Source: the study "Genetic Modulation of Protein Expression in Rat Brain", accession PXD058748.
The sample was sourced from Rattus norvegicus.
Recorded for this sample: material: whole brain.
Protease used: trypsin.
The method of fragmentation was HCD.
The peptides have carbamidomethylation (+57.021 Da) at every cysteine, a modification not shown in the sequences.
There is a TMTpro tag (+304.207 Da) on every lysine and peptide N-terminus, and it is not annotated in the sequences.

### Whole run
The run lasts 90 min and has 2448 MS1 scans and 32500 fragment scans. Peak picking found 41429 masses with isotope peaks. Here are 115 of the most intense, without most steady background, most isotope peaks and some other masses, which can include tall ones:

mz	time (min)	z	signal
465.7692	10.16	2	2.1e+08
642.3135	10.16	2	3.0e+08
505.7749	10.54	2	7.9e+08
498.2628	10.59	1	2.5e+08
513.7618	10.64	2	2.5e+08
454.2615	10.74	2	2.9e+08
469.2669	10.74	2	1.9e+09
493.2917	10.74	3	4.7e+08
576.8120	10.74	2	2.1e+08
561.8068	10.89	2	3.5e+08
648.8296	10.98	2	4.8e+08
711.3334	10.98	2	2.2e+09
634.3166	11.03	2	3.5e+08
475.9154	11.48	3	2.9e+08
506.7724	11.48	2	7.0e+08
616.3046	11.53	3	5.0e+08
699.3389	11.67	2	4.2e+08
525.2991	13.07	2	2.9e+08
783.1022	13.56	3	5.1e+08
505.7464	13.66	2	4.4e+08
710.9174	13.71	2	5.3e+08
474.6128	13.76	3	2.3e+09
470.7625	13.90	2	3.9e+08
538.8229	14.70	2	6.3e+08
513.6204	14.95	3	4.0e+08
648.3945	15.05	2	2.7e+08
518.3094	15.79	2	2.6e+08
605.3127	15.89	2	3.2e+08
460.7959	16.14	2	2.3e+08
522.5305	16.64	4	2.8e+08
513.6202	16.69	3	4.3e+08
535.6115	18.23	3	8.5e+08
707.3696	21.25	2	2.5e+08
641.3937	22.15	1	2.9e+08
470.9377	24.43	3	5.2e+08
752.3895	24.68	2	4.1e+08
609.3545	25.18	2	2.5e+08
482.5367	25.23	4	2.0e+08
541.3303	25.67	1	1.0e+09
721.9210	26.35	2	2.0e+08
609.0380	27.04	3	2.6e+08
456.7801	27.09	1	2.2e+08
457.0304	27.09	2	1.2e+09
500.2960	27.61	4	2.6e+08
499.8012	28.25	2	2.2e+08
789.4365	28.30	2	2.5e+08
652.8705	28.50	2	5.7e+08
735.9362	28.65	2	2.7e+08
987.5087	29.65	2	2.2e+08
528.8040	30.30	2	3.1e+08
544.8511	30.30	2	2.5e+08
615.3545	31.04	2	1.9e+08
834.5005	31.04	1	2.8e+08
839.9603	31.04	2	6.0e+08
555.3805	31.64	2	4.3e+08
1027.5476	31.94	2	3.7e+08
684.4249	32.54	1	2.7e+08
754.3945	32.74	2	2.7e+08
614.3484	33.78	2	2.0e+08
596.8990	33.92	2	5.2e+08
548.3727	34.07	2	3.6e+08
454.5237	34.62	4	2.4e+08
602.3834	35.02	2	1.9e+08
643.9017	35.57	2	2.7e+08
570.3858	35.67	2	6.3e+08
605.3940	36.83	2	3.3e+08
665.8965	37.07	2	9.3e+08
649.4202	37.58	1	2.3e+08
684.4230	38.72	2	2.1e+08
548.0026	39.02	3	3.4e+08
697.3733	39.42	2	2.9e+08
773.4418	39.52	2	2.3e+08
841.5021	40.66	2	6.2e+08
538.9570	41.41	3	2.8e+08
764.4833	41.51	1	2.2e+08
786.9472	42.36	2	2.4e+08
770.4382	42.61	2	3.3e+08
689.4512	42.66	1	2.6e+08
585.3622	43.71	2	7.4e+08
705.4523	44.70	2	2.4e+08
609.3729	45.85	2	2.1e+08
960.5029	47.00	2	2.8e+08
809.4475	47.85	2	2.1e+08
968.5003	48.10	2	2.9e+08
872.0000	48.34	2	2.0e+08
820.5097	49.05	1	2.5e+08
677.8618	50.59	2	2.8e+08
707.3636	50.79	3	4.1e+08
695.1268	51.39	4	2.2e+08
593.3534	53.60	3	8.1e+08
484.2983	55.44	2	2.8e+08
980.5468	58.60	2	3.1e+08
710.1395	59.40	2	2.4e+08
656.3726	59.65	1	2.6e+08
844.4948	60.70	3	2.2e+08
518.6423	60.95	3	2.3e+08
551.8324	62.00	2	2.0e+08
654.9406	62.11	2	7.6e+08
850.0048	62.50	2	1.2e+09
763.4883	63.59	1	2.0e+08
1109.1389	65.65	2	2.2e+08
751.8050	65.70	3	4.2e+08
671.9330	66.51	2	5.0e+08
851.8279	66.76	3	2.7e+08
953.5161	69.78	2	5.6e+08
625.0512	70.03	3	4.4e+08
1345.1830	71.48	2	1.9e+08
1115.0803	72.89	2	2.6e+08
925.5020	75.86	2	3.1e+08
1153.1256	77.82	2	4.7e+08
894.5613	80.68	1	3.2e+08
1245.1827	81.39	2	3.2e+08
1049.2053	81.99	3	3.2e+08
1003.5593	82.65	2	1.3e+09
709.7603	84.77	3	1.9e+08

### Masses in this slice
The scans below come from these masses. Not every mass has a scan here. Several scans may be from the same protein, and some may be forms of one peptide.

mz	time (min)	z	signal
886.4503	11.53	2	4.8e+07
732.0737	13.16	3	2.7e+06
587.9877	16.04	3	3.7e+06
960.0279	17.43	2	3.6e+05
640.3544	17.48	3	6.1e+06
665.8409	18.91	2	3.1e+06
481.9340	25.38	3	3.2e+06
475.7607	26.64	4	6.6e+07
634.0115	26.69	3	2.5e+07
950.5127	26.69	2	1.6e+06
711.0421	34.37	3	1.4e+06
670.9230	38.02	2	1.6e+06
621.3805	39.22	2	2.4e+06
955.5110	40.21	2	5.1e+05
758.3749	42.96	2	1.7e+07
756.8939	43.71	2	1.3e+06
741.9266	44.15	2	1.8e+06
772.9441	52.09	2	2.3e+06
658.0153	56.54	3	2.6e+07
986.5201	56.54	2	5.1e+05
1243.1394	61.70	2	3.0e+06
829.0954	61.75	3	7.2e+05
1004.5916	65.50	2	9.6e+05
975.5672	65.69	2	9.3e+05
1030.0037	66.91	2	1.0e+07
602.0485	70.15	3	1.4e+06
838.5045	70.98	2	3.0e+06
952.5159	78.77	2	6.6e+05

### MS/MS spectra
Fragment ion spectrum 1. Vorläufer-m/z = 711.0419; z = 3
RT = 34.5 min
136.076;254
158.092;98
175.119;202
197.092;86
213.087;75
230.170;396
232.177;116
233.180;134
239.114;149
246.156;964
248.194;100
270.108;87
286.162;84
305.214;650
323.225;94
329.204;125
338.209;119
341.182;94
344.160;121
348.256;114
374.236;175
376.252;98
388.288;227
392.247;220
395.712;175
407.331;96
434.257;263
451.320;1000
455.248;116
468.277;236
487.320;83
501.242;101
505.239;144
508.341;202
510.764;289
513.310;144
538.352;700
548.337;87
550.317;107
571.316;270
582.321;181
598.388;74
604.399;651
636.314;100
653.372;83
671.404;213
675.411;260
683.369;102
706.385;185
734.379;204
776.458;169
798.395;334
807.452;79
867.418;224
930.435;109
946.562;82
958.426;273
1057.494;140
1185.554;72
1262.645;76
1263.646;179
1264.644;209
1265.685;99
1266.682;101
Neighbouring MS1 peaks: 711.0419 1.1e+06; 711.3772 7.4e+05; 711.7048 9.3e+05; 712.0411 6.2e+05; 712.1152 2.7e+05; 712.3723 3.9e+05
First choice: YNTDCVQGLTHSK
Match confidence: 0.99
Fragment matches: 136.076: imm. Y; 305.214: whole tag; 329.204: y3-H2O(2+); 338.209: y3(2+); 451.320: y1; 468.277: b1; 538.352: y2; 582.321: b2; 675.411: y3; 683.369: b3; 776.458: y4; 798.395: b4; 930.435: a5; 946.562: y6; 958.426: b5; 1057.494: b6; 1185.554: b7

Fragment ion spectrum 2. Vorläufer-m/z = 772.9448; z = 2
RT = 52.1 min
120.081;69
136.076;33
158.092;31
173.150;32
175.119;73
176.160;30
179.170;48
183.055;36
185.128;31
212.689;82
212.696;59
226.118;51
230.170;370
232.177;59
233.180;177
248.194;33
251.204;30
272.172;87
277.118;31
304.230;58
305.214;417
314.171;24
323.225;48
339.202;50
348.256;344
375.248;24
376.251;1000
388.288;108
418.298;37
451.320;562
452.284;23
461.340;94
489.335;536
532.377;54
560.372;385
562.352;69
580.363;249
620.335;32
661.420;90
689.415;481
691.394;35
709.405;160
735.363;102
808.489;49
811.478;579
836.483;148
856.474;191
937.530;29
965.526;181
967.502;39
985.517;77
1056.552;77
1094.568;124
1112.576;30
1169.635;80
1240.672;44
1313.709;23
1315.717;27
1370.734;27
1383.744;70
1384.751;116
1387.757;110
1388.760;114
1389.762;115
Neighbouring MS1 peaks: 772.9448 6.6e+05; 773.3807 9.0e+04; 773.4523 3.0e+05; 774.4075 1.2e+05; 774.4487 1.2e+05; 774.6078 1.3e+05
First choice: ALAEFEEK
Match confidence: 0.99
Fragment matches: 120.081: imm. F; 185.128: internal-LA; 277.118: internal-EF; 305.214: whole tag; 314.171: internal-LAE; 348.256: a1; 376.251: b1; 451.320: y1; 461.340: a2; 489.335: b2; 532.377: a3; 560.372: b3; 562.352: y2-H2O; 580.363: y2; 661.420: a4; 689.415: b4; 691.394: y3-H2O; 709.405: y3; 808.489: a5; 836.483: b5; 856.474: y4; 937.530: a6; 965.526: b6; 967.502: y5-H2O; 985.517: y5; 1056.552: y6; 1094.568: b7; 1169.635: y7

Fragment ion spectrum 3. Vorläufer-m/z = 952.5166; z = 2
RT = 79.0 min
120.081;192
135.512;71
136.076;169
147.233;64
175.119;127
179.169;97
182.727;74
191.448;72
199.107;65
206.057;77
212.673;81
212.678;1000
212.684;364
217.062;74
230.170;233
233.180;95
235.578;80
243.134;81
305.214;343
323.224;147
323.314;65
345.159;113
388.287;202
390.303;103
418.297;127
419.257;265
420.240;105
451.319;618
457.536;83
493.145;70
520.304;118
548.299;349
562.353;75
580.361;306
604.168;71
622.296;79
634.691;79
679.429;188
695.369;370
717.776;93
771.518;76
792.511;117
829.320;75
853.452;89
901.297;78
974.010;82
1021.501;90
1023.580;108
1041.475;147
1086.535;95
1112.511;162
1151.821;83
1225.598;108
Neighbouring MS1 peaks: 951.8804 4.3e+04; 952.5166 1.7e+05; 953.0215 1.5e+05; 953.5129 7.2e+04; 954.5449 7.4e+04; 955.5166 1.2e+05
First choice: NEFWCALVEK
Match confidence: 0.99
Fragment matches: 120.081: imm. F; 305.214: whole tag; 345.159: internal-CAL; 419.257: b1; 451.319: y1; 520.304: a2; 548.299: b2; 562.353: y2-H2O; 580.361: y2; 679.429: y3; 695.369: b3; 792.511: y4; 1023.580: y6; 1041.475: b5; 1112.511: b6; 1225.598: b7

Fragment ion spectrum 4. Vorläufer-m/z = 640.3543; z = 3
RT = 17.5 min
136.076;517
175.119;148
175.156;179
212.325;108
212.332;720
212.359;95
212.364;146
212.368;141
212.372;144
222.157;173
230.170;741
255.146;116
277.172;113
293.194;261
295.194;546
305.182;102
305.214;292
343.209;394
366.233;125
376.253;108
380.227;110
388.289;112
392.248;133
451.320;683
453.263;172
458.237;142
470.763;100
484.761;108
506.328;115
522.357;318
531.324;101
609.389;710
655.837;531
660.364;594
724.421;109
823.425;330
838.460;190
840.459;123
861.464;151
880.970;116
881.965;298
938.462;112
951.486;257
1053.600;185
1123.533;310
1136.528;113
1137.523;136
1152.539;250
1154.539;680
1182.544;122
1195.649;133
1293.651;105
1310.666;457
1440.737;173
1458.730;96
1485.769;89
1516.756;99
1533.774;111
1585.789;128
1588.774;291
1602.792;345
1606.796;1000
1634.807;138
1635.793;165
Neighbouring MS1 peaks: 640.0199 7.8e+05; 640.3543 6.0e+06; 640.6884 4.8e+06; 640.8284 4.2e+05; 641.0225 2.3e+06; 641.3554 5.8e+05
First choice: SREYQLNDSAK
Match confidence: 0.99
Fragment matches: 136.076: imm. Y; 305.214: whole tag; 392.248: b1; 451.320: y1; 484.761: b5(2+); 522.357: y2; 531.324: b2-NH3; 609.389: y3; 655.837: b8(2+); 660.364: b3-NH3; 724.421: y4; 823.425: b4-NH3; 838.460: y5; 840.459: b4; 951.486: b5-NH3; 1195.649: b7; 1293.651: b8-NH3; 1310.666: b8

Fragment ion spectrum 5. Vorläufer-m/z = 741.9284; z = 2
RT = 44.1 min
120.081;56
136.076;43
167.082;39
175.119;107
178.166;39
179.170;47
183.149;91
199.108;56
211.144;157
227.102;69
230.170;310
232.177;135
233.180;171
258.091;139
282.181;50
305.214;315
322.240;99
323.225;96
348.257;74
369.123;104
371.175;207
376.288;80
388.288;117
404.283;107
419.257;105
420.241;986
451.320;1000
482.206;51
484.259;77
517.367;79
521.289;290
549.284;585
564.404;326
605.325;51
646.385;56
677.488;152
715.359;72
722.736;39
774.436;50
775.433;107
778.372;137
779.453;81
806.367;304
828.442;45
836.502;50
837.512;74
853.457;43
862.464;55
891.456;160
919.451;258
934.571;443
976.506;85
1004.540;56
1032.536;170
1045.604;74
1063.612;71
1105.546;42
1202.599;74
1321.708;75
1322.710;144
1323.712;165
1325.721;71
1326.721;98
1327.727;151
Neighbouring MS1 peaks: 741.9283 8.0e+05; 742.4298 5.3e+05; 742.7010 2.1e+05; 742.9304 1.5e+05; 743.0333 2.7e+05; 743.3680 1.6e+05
First choice: DEPCLLK
Match confidence: 0.99
Fragment matches: 199.108: internal-EP-CO; 227.102: internal-EP; 258.091: internal-PC; 305.214: whole tag; 371.175: internal-PCL; 420.241: b1; 451.320: y1; 484.259: internal-PCLL; 521.289: a2; 549.284: b2; 564.404: y2; 677.488: y3; 778.372: a4; 806.367: b4; 837.512: y4; 891.456: a5; 919.451: b5; 934.571: y5; 1004.540: a6; 1032.536: b6; 1045.604: y6-H2O; 1063.612: y6

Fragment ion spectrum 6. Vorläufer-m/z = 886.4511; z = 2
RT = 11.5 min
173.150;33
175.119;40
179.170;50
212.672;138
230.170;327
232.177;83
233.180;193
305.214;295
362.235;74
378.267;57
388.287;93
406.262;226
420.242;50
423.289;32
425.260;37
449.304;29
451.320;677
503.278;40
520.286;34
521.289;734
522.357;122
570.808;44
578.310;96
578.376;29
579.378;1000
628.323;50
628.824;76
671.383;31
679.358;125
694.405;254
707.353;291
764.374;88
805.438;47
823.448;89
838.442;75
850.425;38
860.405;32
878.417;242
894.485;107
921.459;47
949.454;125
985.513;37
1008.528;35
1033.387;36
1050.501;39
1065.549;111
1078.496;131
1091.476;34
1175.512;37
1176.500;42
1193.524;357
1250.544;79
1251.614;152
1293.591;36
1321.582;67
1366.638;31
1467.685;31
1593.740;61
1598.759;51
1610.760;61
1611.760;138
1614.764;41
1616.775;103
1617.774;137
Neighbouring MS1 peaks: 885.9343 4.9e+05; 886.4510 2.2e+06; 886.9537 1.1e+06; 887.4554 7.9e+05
First choice: TDGEGNAEDGAK
Match confidence: 0.99
Fragment matches: 305.214: whole tag; 378.267: a1; 406.262: b1; 451.320: y1; 503.278: b2-H2O; 521.289: b2; 522.357: y2; 578.310: b3; 579.378: y3; 679.358: a4; 694.405: y4; 707.353: b4; 764.374: b5; 805.438: y5-H2O; 823.448: y5; 850.425: a6; 860.405: b6-H2O; 878.417: b6; 894.485: y6; 921.459: a7; 949.454: b7; 1008.528: y7; 1050.501: a8; 1065.549: y8; 1078.496: b8; 1175.512: b9-H2O; 1176.500: b9-NH3; 1193.524: b9; 1250.544: b10; 1251.614: y10; 1293.591: a11; 1321.582: b11; 1366.638: y11

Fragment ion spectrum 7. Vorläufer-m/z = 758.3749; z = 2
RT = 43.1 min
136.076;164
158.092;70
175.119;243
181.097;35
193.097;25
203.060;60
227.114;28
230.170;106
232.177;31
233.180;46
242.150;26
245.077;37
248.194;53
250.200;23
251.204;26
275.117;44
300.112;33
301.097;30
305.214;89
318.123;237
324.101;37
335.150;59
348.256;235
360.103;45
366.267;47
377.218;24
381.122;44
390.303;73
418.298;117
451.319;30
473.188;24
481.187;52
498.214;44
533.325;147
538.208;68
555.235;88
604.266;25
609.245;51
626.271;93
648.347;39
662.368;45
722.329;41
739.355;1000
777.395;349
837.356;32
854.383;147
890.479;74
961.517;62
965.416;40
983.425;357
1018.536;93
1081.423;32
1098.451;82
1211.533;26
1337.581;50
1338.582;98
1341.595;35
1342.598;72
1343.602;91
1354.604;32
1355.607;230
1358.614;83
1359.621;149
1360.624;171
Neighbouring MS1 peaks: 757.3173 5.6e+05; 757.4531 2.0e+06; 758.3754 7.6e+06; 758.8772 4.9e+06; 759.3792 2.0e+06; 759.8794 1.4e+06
First choice: LDEDLAGYCR
Match confidence: 0.99
Fragment matches: 136.076: imm. Y; 158.092: y1-NH3; 175.119: y1; 242.150: internal-LAG; 245.077: internal-DE; 305.214: whole tag; 318.123: y2-NH3; 324.101: internal-YC; 335.150: y2; 360.103: internal-DED; 381.122: internal-GYC; 390.303: a1; 418.298: b1; 473.188: internal-DEDL; 481.187: y3-NH3; 498.214: y3; 533.325: b2; 538.208: y4-NH3; 555.235: y4; 609.245: y5-NH3; 626.271: y5; 662.368: b3; 722.329: y6-NH3; 739.355: y6; 777.395: b4; 837.356: y7-NH3; 854.383: y7; 890.479: b5; 961.517: b6; 965.416: y8-H2O; 983.425: y8; 1018.536: b7; 1081.423: y9-NH3; 1098.451: y9

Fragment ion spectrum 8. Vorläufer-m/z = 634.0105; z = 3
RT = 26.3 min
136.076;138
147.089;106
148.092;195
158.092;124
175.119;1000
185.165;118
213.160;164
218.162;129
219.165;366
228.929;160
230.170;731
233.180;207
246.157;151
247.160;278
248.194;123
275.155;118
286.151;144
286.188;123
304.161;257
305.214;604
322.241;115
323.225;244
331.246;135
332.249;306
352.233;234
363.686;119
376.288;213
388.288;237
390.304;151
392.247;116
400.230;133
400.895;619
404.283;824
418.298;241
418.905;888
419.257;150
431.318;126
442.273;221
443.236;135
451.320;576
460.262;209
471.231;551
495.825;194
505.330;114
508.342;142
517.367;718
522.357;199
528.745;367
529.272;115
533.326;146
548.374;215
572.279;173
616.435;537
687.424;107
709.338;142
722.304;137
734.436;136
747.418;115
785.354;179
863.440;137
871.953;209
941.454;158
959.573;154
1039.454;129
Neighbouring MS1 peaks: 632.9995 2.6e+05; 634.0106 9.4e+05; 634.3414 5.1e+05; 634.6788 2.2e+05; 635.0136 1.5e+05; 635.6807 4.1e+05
First choice: VLVLDDTNHERER
Match confidence: 0.99
Fragment matches: 158.092: y1-NH3; 175.119: y1; 286.151: y2-H2O; 304.161: y2; 305.214: whole tag; 363.686: y5(2+); 376.288: a1; 404.283: b1; 443.236: y3-NH3; 460.262: y3; 471.231: y7(2+); 517.367: b2; 528.745: y8(2+); 572.279: y4-NH3; 616.435: b3; 709.338: y5-NH3; 941.454: y7; 959.573: b6; 1039.454: y8-NH3

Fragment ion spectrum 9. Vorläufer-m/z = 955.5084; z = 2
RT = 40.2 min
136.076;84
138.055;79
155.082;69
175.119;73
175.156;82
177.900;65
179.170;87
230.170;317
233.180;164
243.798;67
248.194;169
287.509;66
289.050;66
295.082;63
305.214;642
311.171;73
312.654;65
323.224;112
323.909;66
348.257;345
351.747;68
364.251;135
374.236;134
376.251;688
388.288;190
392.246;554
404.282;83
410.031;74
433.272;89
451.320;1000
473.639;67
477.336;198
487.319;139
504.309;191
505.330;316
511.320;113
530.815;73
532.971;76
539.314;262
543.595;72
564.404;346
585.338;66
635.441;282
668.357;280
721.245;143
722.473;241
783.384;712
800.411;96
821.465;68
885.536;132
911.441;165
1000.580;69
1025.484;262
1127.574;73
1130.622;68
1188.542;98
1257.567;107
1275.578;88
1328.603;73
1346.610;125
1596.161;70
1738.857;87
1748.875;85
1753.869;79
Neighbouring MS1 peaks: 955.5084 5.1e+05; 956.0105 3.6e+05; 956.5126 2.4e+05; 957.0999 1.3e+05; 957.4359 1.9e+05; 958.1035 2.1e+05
First choice: AYEDQNYSALK
Match confidence: 0.99
Fragment matches: 136.076: imm. Y; 305.214: whole tag; 348.257: a1; 376.251: b1; 451.320: y1; 511.320: a2; 539.314: b2; 564.404: y2; 635.441: y3; 668.357: b3; 722.473: y4; 783.384: b4; 885.536: y5; 911.441: b5; 1025.484: b6; 1188.542: b7; 1257.567: b8-H2O; 1275.578: b8; 1328.603: b9-H2O; 1346.610: b9

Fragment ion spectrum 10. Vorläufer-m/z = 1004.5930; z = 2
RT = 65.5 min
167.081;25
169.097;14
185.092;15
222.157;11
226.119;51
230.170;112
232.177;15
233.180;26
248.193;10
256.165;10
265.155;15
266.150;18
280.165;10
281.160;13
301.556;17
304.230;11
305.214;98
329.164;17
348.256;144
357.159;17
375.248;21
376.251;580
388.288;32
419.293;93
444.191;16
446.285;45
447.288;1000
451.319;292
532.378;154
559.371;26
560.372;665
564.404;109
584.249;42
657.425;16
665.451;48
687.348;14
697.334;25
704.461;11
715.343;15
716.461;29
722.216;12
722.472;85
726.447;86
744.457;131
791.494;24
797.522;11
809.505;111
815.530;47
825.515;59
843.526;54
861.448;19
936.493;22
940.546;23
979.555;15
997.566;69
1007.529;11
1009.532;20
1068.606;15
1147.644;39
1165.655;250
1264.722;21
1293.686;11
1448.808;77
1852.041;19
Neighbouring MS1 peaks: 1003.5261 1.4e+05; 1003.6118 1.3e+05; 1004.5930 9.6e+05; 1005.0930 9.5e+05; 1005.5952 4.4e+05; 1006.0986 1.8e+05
First choice: AALPSVPAGMSGTLK
Match confidence: 0.99
Fragment matches: 167.081: internal-PS-H2O; 169.097: internal-PA; 185.092: internal-PS; 226.119: internal-PAG; 305.214: whole tag; 348.256: a1; 357.159: internal-PAGM; 376.251: b1; 419.293: a2; 444.191: internal-PAGMS; 447.288: b2; 451.319: y1; 532.378: a3; 560.372: b3; 564.404: y2; 657.425: b4; 665.451: y3; 704.461: y4-H2O; 716.461: a5; 722.472: y4; 726.447: b5-H2O; 744.457: b5; 791.494: y5-H2O; 809.505: y5; 815.530: a6; 825.515: b6-H2O; 843.526: b6; 940.546: y6; 979.555: y7-H2O; 997.566: y7; 1068.606: y8; 1147.644: y9-H2O; 1165.655: y9; 1264.722: y10; 1448.808: y12

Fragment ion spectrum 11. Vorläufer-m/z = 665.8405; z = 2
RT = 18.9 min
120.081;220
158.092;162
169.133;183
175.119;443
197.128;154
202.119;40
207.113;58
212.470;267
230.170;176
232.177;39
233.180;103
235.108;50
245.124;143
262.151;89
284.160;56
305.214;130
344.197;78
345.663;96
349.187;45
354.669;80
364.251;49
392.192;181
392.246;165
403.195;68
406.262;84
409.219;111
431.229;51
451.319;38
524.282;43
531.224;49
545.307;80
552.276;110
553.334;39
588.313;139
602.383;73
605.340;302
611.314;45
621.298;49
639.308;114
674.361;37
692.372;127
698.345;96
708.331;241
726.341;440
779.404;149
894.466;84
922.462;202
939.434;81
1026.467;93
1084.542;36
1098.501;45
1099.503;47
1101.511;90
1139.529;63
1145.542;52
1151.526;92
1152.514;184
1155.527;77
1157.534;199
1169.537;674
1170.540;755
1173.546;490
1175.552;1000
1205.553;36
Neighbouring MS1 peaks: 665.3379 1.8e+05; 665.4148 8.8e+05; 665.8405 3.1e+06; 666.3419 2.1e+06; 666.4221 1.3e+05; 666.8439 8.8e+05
First choice: SCSSPVFSR
Match confidence: 0.99
Fragment matches: 120.081: imm. F; 158.092: y1-NH3; 175.119: y1; 245.124: y2-NH3; 262.151: y2; 284.160: internal-SPV; 305.214: whole tag; 344.197: internal-PVF; 364.251: a1; 392.192: y3-NH3; 392.246: b1; 409.219: y3; 431.229: internal-SPVF; 524.282: a2; 552.276: b2; 588.313: y5-NH3; 605.340: y5; 611.314: a3; 621.298: b3-H2O; 639.308: b3; 674.361: y6-H2O; 692.372: y6; 698.345: a4; 708.331: b4-H2O; 726.341: b4; 779.404: y7; 894.466: a6; 922.462: b6; 939.434: y8

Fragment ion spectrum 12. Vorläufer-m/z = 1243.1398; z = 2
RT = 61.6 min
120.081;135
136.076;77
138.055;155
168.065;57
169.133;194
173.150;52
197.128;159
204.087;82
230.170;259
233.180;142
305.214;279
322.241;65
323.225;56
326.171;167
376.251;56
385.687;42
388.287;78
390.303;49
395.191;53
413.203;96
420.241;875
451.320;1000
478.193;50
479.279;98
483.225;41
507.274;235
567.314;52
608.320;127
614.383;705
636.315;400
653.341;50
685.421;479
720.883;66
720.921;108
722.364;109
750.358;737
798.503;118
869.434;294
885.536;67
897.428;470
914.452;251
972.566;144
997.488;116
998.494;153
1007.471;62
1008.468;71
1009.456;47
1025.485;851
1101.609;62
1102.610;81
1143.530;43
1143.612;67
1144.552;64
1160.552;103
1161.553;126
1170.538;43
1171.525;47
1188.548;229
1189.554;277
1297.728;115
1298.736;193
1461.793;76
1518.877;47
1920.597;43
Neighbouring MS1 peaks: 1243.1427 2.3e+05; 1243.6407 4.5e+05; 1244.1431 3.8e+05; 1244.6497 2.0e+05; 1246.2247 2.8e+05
First choice: DSENFQYPVESSLAYK
Match confidence: 0.99
Fragment matches: 120.081: imm. F; 136.076: imm. Y; 169.133: internal-PV-CO; 197.128: internal-PV; 305.214: whole tag; 326.171: internal-PVE; 413.203: internal-PVES; 420.241: b1; 451.320: y1; 478.193: internal-SENF; 479.279: a2; 507.274: b2; 608.320: a3; 614.383: y2; 636.315: b3; 685.421: y3; 722.364: a4; 750.358: b4; 798.503: y4; 869.434: a5; 885.536: y5; 897.428: b5; 972.566: y6; 997.488: a6; 1007.471: b6-H2O; 1008.468: b6-H2O M+1; 1025.485: b6; 1101.609: y7; 1102.610: y7 M+1; 1160.552: a7; 1161.553: a7 M+1; 1170.538: b7-H2O; 1171.525: b7-NH3; 1188.548: b7; 1189.554: b7 M+1; 1297.728: y9

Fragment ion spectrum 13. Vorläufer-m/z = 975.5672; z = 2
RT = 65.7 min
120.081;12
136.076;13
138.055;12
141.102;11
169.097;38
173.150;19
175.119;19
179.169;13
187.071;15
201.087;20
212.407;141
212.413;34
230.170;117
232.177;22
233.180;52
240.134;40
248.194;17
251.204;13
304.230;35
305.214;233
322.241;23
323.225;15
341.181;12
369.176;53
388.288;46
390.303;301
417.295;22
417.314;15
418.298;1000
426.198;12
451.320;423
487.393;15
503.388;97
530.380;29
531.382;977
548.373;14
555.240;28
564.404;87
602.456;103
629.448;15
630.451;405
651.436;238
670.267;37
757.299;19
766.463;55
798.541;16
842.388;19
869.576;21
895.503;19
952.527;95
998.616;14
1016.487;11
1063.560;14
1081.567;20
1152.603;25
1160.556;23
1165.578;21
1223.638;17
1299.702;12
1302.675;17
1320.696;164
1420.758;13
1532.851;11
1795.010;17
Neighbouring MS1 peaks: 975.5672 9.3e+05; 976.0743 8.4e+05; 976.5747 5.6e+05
First choice: LLVPAAEGEDSLK
Match confidence: 0.90
Fragment matches: 141.102: internal-PA-CO; 169.097: internal-PA; 187.071: internal-EG; 201.087: internal-AE; 240.134: internal-PAA; 305.214: whole tag; 369.176: internal-PAAE; 390.303: a1; 418.298: b1; 426.198: internal-PAAEG; 451.320: y1; 503.388: a2; 531.382: b2; 555.240: internal-PAAEGE; 564.404: y2; 602.456: a3; 630.451: b3; 651.436: y3; 766.463: y4; 798.541: b5; 869.576: b6; 895.503: y5; 952.527: y6; 998.616: b7; 1063.560: y7-H2O; 1081.567: y7; 1152.603: y8; 1223.638: y9; 1299.702: b10; 1302.675: y10-H2O; 1320.696: y10; 1532.851: y12

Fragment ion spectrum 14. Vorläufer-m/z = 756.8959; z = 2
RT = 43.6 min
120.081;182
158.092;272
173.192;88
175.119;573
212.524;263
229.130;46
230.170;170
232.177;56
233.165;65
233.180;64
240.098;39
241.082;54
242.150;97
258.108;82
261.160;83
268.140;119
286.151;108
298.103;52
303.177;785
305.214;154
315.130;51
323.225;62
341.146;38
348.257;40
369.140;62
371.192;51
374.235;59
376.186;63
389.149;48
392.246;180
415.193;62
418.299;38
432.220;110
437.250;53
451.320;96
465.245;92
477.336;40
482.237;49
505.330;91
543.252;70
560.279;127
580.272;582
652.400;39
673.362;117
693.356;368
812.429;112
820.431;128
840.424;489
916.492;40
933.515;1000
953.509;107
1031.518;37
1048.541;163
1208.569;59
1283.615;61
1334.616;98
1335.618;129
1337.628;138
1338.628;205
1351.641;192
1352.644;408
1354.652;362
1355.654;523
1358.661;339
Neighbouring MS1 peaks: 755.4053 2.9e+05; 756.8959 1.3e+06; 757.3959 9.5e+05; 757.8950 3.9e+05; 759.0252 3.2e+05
First choice: CDLFIQEGAR
Match confidence: 0.99
Fragment matches: 120.081: imm. F; 158.092: y1-NH3; 175.119: y1; 229.130: y2-NH3; 233.165: internal-LF-CO; 240.098: internal-QE-H2O; 242.150: internal-IQ; 258.108: internal-QE; 261.160: internal-LF; 286.151: y3-NH3; 303.177: y3; 305.214: whole tag; 315.130: internal-QEG; 371.192: internal-IQE; 376.186: internal-DLF; 415.193: y4-NH3; 432.220: y4; 437.250: a1; 465.245: b1; 543.252: y5-NH3; 560.279: y5; 580.272: b2; 673.362: y6; 693.356: b3; 812.429: a4; 820.431: y7; 840.424: b4; 916.492: y8-NH3; 933.515: y8; 953.509: b5; 1031.518: y9-NH3; 1048.541: y9

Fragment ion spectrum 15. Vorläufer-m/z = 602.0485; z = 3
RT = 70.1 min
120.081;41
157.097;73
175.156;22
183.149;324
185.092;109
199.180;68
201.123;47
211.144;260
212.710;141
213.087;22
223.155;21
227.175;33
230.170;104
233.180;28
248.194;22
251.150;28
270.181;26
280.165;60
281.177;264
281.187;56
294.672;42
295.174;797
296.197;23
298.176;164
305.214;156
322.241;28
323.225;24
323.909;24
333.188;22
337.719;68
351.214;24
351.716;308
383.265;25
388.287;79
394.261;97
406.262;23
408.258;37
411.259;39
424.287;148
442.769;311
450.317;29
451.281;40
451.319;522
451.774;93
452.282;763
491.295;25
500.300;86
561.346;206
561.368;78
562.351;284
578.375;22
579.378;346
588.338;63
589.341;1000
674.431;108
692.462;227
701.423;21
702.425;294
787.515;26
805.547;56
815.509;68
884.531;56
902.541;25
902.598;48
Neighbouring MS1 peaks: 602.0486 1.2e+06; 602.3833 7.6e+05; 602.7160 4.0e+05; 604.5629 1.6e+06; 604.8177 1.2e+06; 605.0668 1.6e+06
First choice: FHLISPLIQK
Match confidence: 0.99
Fragment matches: 120.081: imm. F; 157.097: internal-SP-CO; 183.149: internal-PL-CO; 185.092: internal-SP; 199.180: internal-LI-CO; 201.123: internal-IS; 211.144: internal-PL; 223.155: internal-HL-CO; 227.175: internal-LI; 251.150: internal-HL; 280.165: internal-ISP-H2O; 295.174: b2(2+); 298.176: internal-ISP; 305.214: whole tag; 351.716: b3(2+); 408.258: b4(2+); 411.259: internal-LISP; 424.287: a1; 442.769: b5-H2O(2+); 451.319: y1; 451.774: b5(2+); 452.282: b1; 491.295: b6-H2O(2+); 500.300: b6(2+); 561.346: a2; 561.368: y2-H2O; 562.351: y2-NH3; 579.378: y2; 589.341: b2; 674.431: a3; 692.462: y3; 702.425: b3; 787.515: a4; 805.547: y4; 815.509: b4; 884.531: b5-H2O; 902.541: b5; 902.598: y5

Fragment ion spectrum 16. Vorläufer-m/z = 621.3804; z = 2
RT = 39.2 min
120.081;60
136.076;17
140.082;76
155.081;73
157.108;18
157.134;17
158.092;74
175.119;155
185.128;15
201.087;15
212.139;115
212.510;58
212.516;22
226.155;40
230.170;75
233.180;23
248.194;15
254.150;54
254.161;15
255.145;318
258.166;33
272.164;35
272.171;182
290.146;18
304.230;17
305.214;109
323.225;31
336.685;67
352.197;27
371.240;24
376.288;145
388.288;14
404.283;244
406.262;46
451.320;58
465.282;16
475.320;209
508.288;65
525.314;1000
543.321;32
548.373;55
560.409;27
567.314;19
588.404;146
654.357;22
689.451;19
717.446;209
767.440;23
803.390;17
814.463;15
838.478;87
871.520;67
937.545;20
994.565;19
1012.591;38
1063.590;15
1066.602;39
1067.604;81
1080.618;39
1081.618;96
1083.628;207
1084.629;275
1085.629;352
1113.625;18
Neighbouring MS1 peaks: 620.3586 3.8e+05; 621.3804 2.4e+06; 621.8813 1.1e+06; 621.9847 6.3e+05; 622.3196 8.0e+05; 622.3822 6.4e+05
First choice: VAIEPGVPR
Match confidence: 0.99
Fragment matches: 155.081: internal-PG; 157.108: y1-H2O; 157.134: internal-AI-CO; 158.092: y1-NH3; 175.119: y1; 185.128: internal-AI; 254.150: internal-PGV; 254.161: y2-H2O; 255.145: y2-NH3; 272.171: y2; 305.214: whole tag; 371.240: y3; 376.288: a1; 404.283: b1; 475.320: b2; 508.288: y5-NH3; 525.314: y5; 560.409: a3; 588.404: b3; 654.357: y6; 689.451: a4; 717.446: b4; 767.440: y7; 838.478: y8; 871.520: b6

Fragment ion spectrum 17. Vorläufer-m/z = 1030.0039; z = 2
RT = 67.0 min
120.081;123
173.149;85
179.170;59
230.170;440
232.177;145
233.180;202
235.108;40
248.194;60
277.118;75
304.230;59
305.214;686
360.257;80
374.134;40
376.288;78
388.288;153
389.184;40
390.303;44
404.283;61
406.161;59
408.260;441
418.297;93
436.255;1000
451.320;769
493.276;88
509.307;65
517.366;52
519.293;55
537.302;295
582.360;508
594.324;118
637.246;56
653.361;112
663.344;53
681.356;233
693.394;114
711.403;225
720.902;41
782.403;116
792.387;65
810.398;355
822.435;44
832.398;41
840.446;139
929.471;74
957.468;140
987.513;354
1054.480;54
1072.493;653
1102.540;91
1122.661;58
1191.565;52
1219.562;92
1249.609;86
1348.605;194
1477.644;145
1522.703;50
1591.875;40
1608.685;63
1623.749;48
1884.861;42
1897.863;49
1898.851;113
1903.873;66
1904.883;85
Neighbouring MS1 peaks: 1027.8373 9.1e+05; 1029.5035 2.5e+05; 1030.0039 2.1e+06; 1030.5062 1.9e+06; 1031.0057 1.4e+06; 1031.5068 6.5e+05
First choice: MTGSEFDFEEMK
Match confidence: 0.99
Fragment matches: 120.081: imm. F; 277.118: internal-EF; 305.214: whole tag; 406.161: internal-FEE; 408.260: a1; 436.255: b1; 451.320: y1; 509.307: a2; 519.293: b2-H2O; 537.302: b2; 582.360: y2; 594.324: b3; 653.361: a4; 663.344: b4-H2O; 681.356: b4; 693.394: y3-H2O; 711.403: y3; 782.403: a5; 792.387: b5-H2O; 810.398: b5; 822.435: y4-H2O; 840.446: y4; 929.471: a6; 957.468: b6; 987.513: y5; 1054.480: b7-H2O; 1072.493: b7; 1102.540: y6; 1191.565: a8; 1219.562: b8; 1249.609: y7; 1348.605: b9; 1477.644: b10; 1522.703: y10; 1608.685: b11; 1623.749: y11

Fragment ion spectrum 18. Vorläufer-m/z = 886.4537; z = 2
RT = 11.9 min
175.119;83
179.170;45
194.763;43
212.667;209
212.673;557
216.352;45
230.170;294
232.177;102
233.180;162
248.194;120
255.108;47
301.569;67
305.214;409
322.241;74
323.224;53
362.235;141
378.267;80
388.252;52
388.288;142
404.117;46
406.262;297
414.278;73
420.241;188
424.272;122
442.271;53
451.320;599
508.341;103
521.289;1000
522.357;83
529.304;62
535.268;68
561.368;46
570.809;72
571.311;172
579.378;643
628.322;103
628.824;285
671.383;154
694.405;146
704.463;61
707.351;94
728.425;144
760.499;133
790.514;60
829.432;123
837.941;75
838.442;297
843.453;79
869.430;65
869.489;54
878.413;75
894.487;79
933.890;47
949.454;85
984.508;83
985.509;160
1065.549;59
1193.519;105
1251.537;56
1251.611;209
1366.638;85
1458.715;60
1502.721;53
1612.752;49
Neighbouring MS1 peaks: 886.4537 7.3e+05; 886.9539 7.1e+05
Same precursor as scan 6 and at about the same time. Shared peaks include scan 6's y1, y2, y3, y4, y6, y8, y10 and y11.
First choice: TDGEGNAEDGAK
Match confidence: 0.99
Fragment matches: 305.214: whole tag; 378.267: a1; 406.262: b1; 451.320: y1; 521.289: b2; 522.357: y2; 561.368: y3-H2O; 579.378: y3; 694.405: y4; 707.351: b4; 878.413: b6; 894.487: y6; 949.454: b7; 1065.549: y8; 1193.519: b9; 1251.611: y10; 1366.638: y11

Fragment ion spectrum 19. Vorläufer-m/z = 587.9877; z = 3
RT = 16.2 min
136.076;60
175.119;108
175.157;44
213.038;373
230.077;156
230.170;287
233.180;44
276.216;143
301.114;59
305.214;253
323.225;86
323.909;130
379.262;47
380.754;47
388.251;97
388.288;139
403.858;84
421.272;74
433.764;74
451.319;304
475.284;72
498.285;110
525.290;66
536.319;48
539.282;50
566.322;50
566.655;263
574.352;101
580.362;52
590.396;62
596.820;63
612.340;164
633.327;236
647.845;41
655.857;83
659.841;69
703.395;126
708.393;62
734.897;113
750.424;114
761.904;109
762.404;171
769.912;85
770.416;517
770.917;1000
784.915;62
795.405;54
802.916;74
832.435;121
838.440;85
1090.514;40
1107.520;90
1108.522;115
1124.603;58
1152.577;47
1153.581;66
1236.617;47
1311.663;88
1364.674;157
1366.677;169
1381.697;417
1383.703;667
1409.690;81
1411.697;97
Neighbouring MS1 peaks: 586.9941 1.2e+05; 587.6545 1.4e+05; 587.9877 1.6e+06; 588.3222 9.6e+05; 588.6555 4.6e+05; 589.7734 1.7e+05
First choice: M[+15.9949]SVEEVCRK
Match confidence: 0.90
Fragment matches: 305.214: whole tag; 433.764: y4(2+); 451.319: y1; 475.284: b2-CH4SO; 498.285: y5(2+); 539.282: b2; 566.655: p-CH4SO(3+); 574.352: b3-CH4SO; 590.396: y2-NH3; 612.340: y7(2+); 655.857: y8(2+); 703.395: b4-CH4SO; 750.424: y3-NH3; 832.435: b5-CH4SO; 1124.603: y6

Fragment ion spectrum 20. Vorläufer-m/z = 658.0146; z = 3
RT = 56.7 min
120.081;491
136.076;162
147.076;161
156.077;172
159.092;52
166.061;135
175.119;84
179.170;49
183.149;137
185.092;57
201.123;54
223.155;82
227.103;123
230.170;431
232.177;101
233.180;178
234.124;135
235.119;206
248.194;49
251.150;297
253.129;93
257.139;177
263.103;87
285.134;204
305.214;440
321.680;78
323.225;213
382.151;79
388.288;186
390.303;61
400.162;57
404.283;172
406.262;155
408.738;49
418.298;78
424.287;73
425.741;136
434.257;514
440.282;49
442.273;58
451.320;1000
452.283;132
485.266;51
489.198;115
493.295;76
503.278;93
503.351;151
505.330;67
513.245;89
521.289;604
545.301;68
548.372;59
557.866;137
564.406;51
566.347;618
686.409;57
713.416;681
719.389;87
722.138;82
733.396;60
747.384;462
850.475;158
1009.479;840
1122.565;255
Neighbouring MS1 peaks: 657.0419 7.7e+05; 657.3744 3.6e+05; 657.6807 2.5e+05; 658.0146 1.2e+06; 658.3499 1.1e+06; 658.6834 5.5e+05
First choice: ESPEFDLHFDK
Match confidence: 0.99
Fragment matches: 120.081: imm. F; 185.092: internal-SP; 223.155: internal-LH-CO; 227.103: internal-PE; 251.150: internal-LH; 257.139: internal-HF-CO; 263.103: internal-FD; 285.134: internal-HF; 305.214: whole tag; 400.162: internal-HFD; 406.262: a1; 425.741: y4(2+); 434.257: b1; 451.320: y1; 489.198: internal-PEFD; 493.295: a2; 503.278: b2-H2O; 513.245: internal-FDLH; 521.289: b2; 566.347: y2; 713.416: y3; 719.389: a4; 747.384: b4; 850.475: y4; 1009.479: b6; 1122.565: b7

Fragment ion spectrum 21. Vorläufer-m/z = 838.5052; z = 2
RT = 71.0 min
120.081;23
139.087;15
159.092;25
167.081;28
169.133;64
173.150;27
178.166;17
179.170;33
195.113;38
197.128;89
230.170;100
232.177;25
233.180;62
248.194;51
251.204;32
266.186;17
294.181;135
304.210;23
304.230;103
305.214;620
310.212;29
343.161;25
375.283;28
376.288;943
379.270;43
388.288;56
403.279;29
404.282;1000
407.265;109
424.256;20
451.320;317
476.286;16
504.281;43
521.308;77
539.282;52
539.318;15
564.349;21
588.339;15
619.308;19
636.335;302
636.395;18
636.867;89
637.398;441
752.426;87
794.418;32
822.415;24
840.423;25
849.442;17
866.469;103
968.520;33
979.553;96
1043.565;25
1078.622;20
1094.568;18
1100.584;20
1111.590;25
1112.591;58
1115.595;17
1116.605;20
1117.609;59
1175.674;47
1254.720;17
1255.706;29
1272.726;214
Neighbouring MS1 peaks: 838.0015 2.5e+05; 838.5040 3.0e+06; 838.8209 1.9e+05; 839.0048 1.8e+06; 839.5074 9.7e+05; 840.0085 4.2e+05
First choice: VPPVLNDWK
Match confidence: 0.99
Fragment matches: 159.092: imm. W; 169.133: internal-PV-CO; 195.113: internal-PP; 197.128: internal-PV; 294.181: internal-PPV; 305.214: whole tag; 310.212: internal-PVL; 343.161: internal-LND; 376.288: a1; 404.282: b1; 407.265: internal-PPVL; 424.256: internal-PVLN; 451.320: y1; 521.308: internal-PPVLN; 539.282: internal-PVLND; 588.339: y7(2+); 636.335: internal-PPVLND; 636.867: y8(2+); 637.398: y2; 752.426: y3; 849.442: y4-NH3; 866.469: y4; 979.553: y5; 1078.622: y6; 1175.674: y7; 1254.720: y8-H2O; 1255.706: y8-NH3; 1272.726: y8

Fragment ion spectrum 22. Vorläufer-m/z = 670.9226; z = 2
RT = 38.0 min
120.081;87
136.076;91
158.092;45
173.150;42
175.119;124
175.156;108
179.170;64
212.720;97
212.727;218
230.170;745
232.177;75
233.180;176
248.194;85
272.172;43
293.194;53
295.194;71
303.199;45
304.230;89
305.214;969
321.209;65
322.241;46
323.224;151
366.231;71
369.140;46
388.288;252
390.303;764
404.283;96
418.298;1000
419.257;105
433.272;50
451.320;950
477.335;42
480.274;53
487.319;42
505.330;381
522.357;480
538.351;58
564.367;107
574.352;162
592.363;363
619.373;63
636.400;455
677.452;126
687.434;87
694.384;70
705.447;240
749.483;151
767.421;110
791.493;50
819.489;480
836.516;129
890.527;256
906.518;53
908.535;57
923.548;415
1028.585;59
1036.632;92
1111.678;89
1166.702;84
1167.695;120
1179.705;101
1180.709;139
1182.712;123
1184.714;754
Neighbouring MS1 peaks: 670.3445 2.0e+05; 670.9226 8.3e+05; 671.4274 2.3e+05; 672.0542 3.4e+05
First choice: ISSLNAK
Match confidence: 0.99
Fragment matches: 305.214: whole tag; 390.303: a1; 418.298: b1; 451.320: y1; 477.335: a2; 487.319: b2-H2O; 505.330: b2; 522.357: y2; 564.367: a3; 574.352: b3-H2O; 592.363: b3; 619.373: y3-NH3; 636.400: y3; 677.452: a4; 687.434: b4-H2O; 705.447: b4; 749.483: y4; 791.493: a5; 819.489: b5; 836.516: y5; 890.527: b6; 906.518: y6-NH3; 923.548: y6

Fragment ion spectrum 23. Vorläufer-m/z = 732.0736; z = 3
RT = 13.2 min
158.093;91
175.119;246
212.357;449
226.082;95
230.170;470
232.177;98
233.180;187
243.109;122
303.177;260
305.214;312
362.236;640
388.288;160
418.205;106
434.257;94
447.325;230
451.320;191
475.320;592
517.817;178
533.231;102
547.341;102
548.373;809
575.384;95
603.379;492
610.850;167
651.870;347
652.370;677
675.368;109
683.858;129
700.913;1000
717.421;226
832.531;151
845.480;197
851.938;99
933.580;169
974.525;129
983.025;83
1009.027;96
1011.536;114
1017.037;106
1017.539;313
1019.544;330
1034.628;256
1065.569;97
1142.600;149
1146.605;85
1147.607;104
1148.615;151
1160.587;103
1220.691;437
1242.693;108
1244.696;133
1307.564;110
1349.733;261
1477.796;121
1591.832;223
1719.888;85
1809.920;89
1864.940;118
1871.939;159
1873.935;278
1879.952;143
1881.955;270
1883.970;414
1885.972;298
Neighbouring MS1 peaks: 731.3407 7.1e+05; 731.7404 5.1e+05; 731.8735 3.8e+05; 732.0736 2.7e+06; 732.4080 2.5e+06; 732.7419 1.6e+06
First choice: GIQNQEGETTGARPK
Match confidence: 0.99
Fragment matches: 243.109: internal-QN; 305.214: whole tag; 362.236: b1; 447.325: a2; 451.320: y1; 475.320: b2; 517.817: y7(2+); 548.373: y2; 575.384: a3; 603.379: b3; 610.850: y9(2+); 675.368: y10(2+); 717.421: b4; 832.531: y5; 845.480: b5; 851.938: y13-NH3(2+); 933.580: y6; 974.525: b6; 1034.628: y7; 1160.587: b8; 1220.691: y9; 1349.733: y10; 1477.796: y11; 1591.832: y12; 1719.888: y13

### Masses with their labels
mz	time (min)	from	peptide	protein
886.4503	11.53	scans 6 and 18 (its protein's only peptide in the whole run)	TDGEGNAEDGAK	Scn2b (rests on one peptide)
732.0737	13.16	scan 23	GIQNQEGETTGARPK	Btbd8
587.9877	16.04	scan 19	M[+15.9949]SVEEVCRK	Atp1a3
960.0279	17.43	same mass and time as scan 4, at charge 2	SREYQLNDSAK	Gnao1
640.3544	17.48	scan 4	SREYQLNDSAK	Gnao1
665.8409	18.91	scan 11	SCSSPVFSR	Cpne6
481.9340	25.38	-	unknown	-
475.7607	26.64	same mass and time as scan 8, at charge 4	VLVLDDTNHERER	Cnp
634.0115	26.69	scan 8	VLVLDDTNHERER	Cnp
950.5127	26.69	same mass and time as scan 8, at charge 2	VLVLDDTNHERER	Cnp
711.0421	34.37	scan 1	YNTDCVQGLTHSK	Atp1a3
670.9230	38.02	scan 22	ISSLNAK	Dmxl2
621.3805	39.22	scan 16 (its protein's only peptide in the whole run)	VAIEPGVPR	Sord (rests on one peptide)
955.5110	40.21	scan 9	AYEDQNYSALK	Capn5
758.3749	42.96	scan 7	LDEDLAGYCR	Cnp
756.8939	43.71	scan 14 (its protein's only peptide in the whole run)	CDLFIQEGAR	Glyr1 (rests on one peptide)
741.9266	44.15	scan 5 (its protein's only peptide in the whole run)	DEPCLLK	Flnb (rests on one peptide)
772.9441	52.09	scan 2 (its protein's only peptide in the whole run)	ALAEFEEK	Fam133b (rests on one peptide)
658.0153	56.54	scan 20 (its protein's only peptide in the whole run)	ESPEFDLHFDK	Exoc1 (rests on one peptide)
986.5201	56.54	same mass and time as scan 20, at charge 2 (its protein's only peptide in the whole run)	ESPEFDLHFDK	Exoc1 (rests on one peptide)
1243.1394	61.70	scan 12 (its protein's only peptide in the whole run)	DSENFQYPVESSLAYK	Nqo1 (rests on one peptide)
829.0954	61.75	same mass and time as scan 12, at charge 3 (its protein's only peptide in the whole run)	DSENFQYPVESSLAYK	Nqo1 (rests on one peptide)
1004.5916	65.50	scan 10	AALPSVPAGMSGTLK	Btbd8
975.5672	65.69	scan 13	LLVPAAEGEDSLK	Qki
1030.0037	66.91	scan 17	MTGSEFDFEEMK	Gdi2
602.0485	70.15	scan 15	FHLISPLIQK	Nrdc
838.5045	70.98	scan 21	VPPVLNDWK	Dmxl2
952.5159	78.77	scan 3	NEFWCALVEK	Capn5

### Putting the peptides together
- Scans 1 and 19: 2 peptides of Sodium/potassium-transporting ATPase subunit alpha-3 (Atp1a3, P06687). These scans cover residues 36-57 of its 1013 residues.
- Scans 3 and 9: 2 peptides of Calpain-5 (Capn5, G3V7U6). These scans cover residues 117-127 and 266-275 of its 750 residues.
- Scans 7 and 8: 2 peptides of 2',3'-cyclic-nucleotide 3'-phosphodiesterase (Cnp, P13233). These scans cover residues 103-112 and 117-129 of its 420 residues.
- Scans 10 and 23: 2 peptides of BTB/POZ domain-containing protein 8 (Btbd8, D4A0X3). These scans cover residues 668-682 and 1103-1117 of its 1749 residues.
- Scans 21 and 22: 2 peptides of Dmx-like 2 (Dmxl2, F1M3W5). These scans cover residues 153-161 and 1915-1921 of its 3056 residues.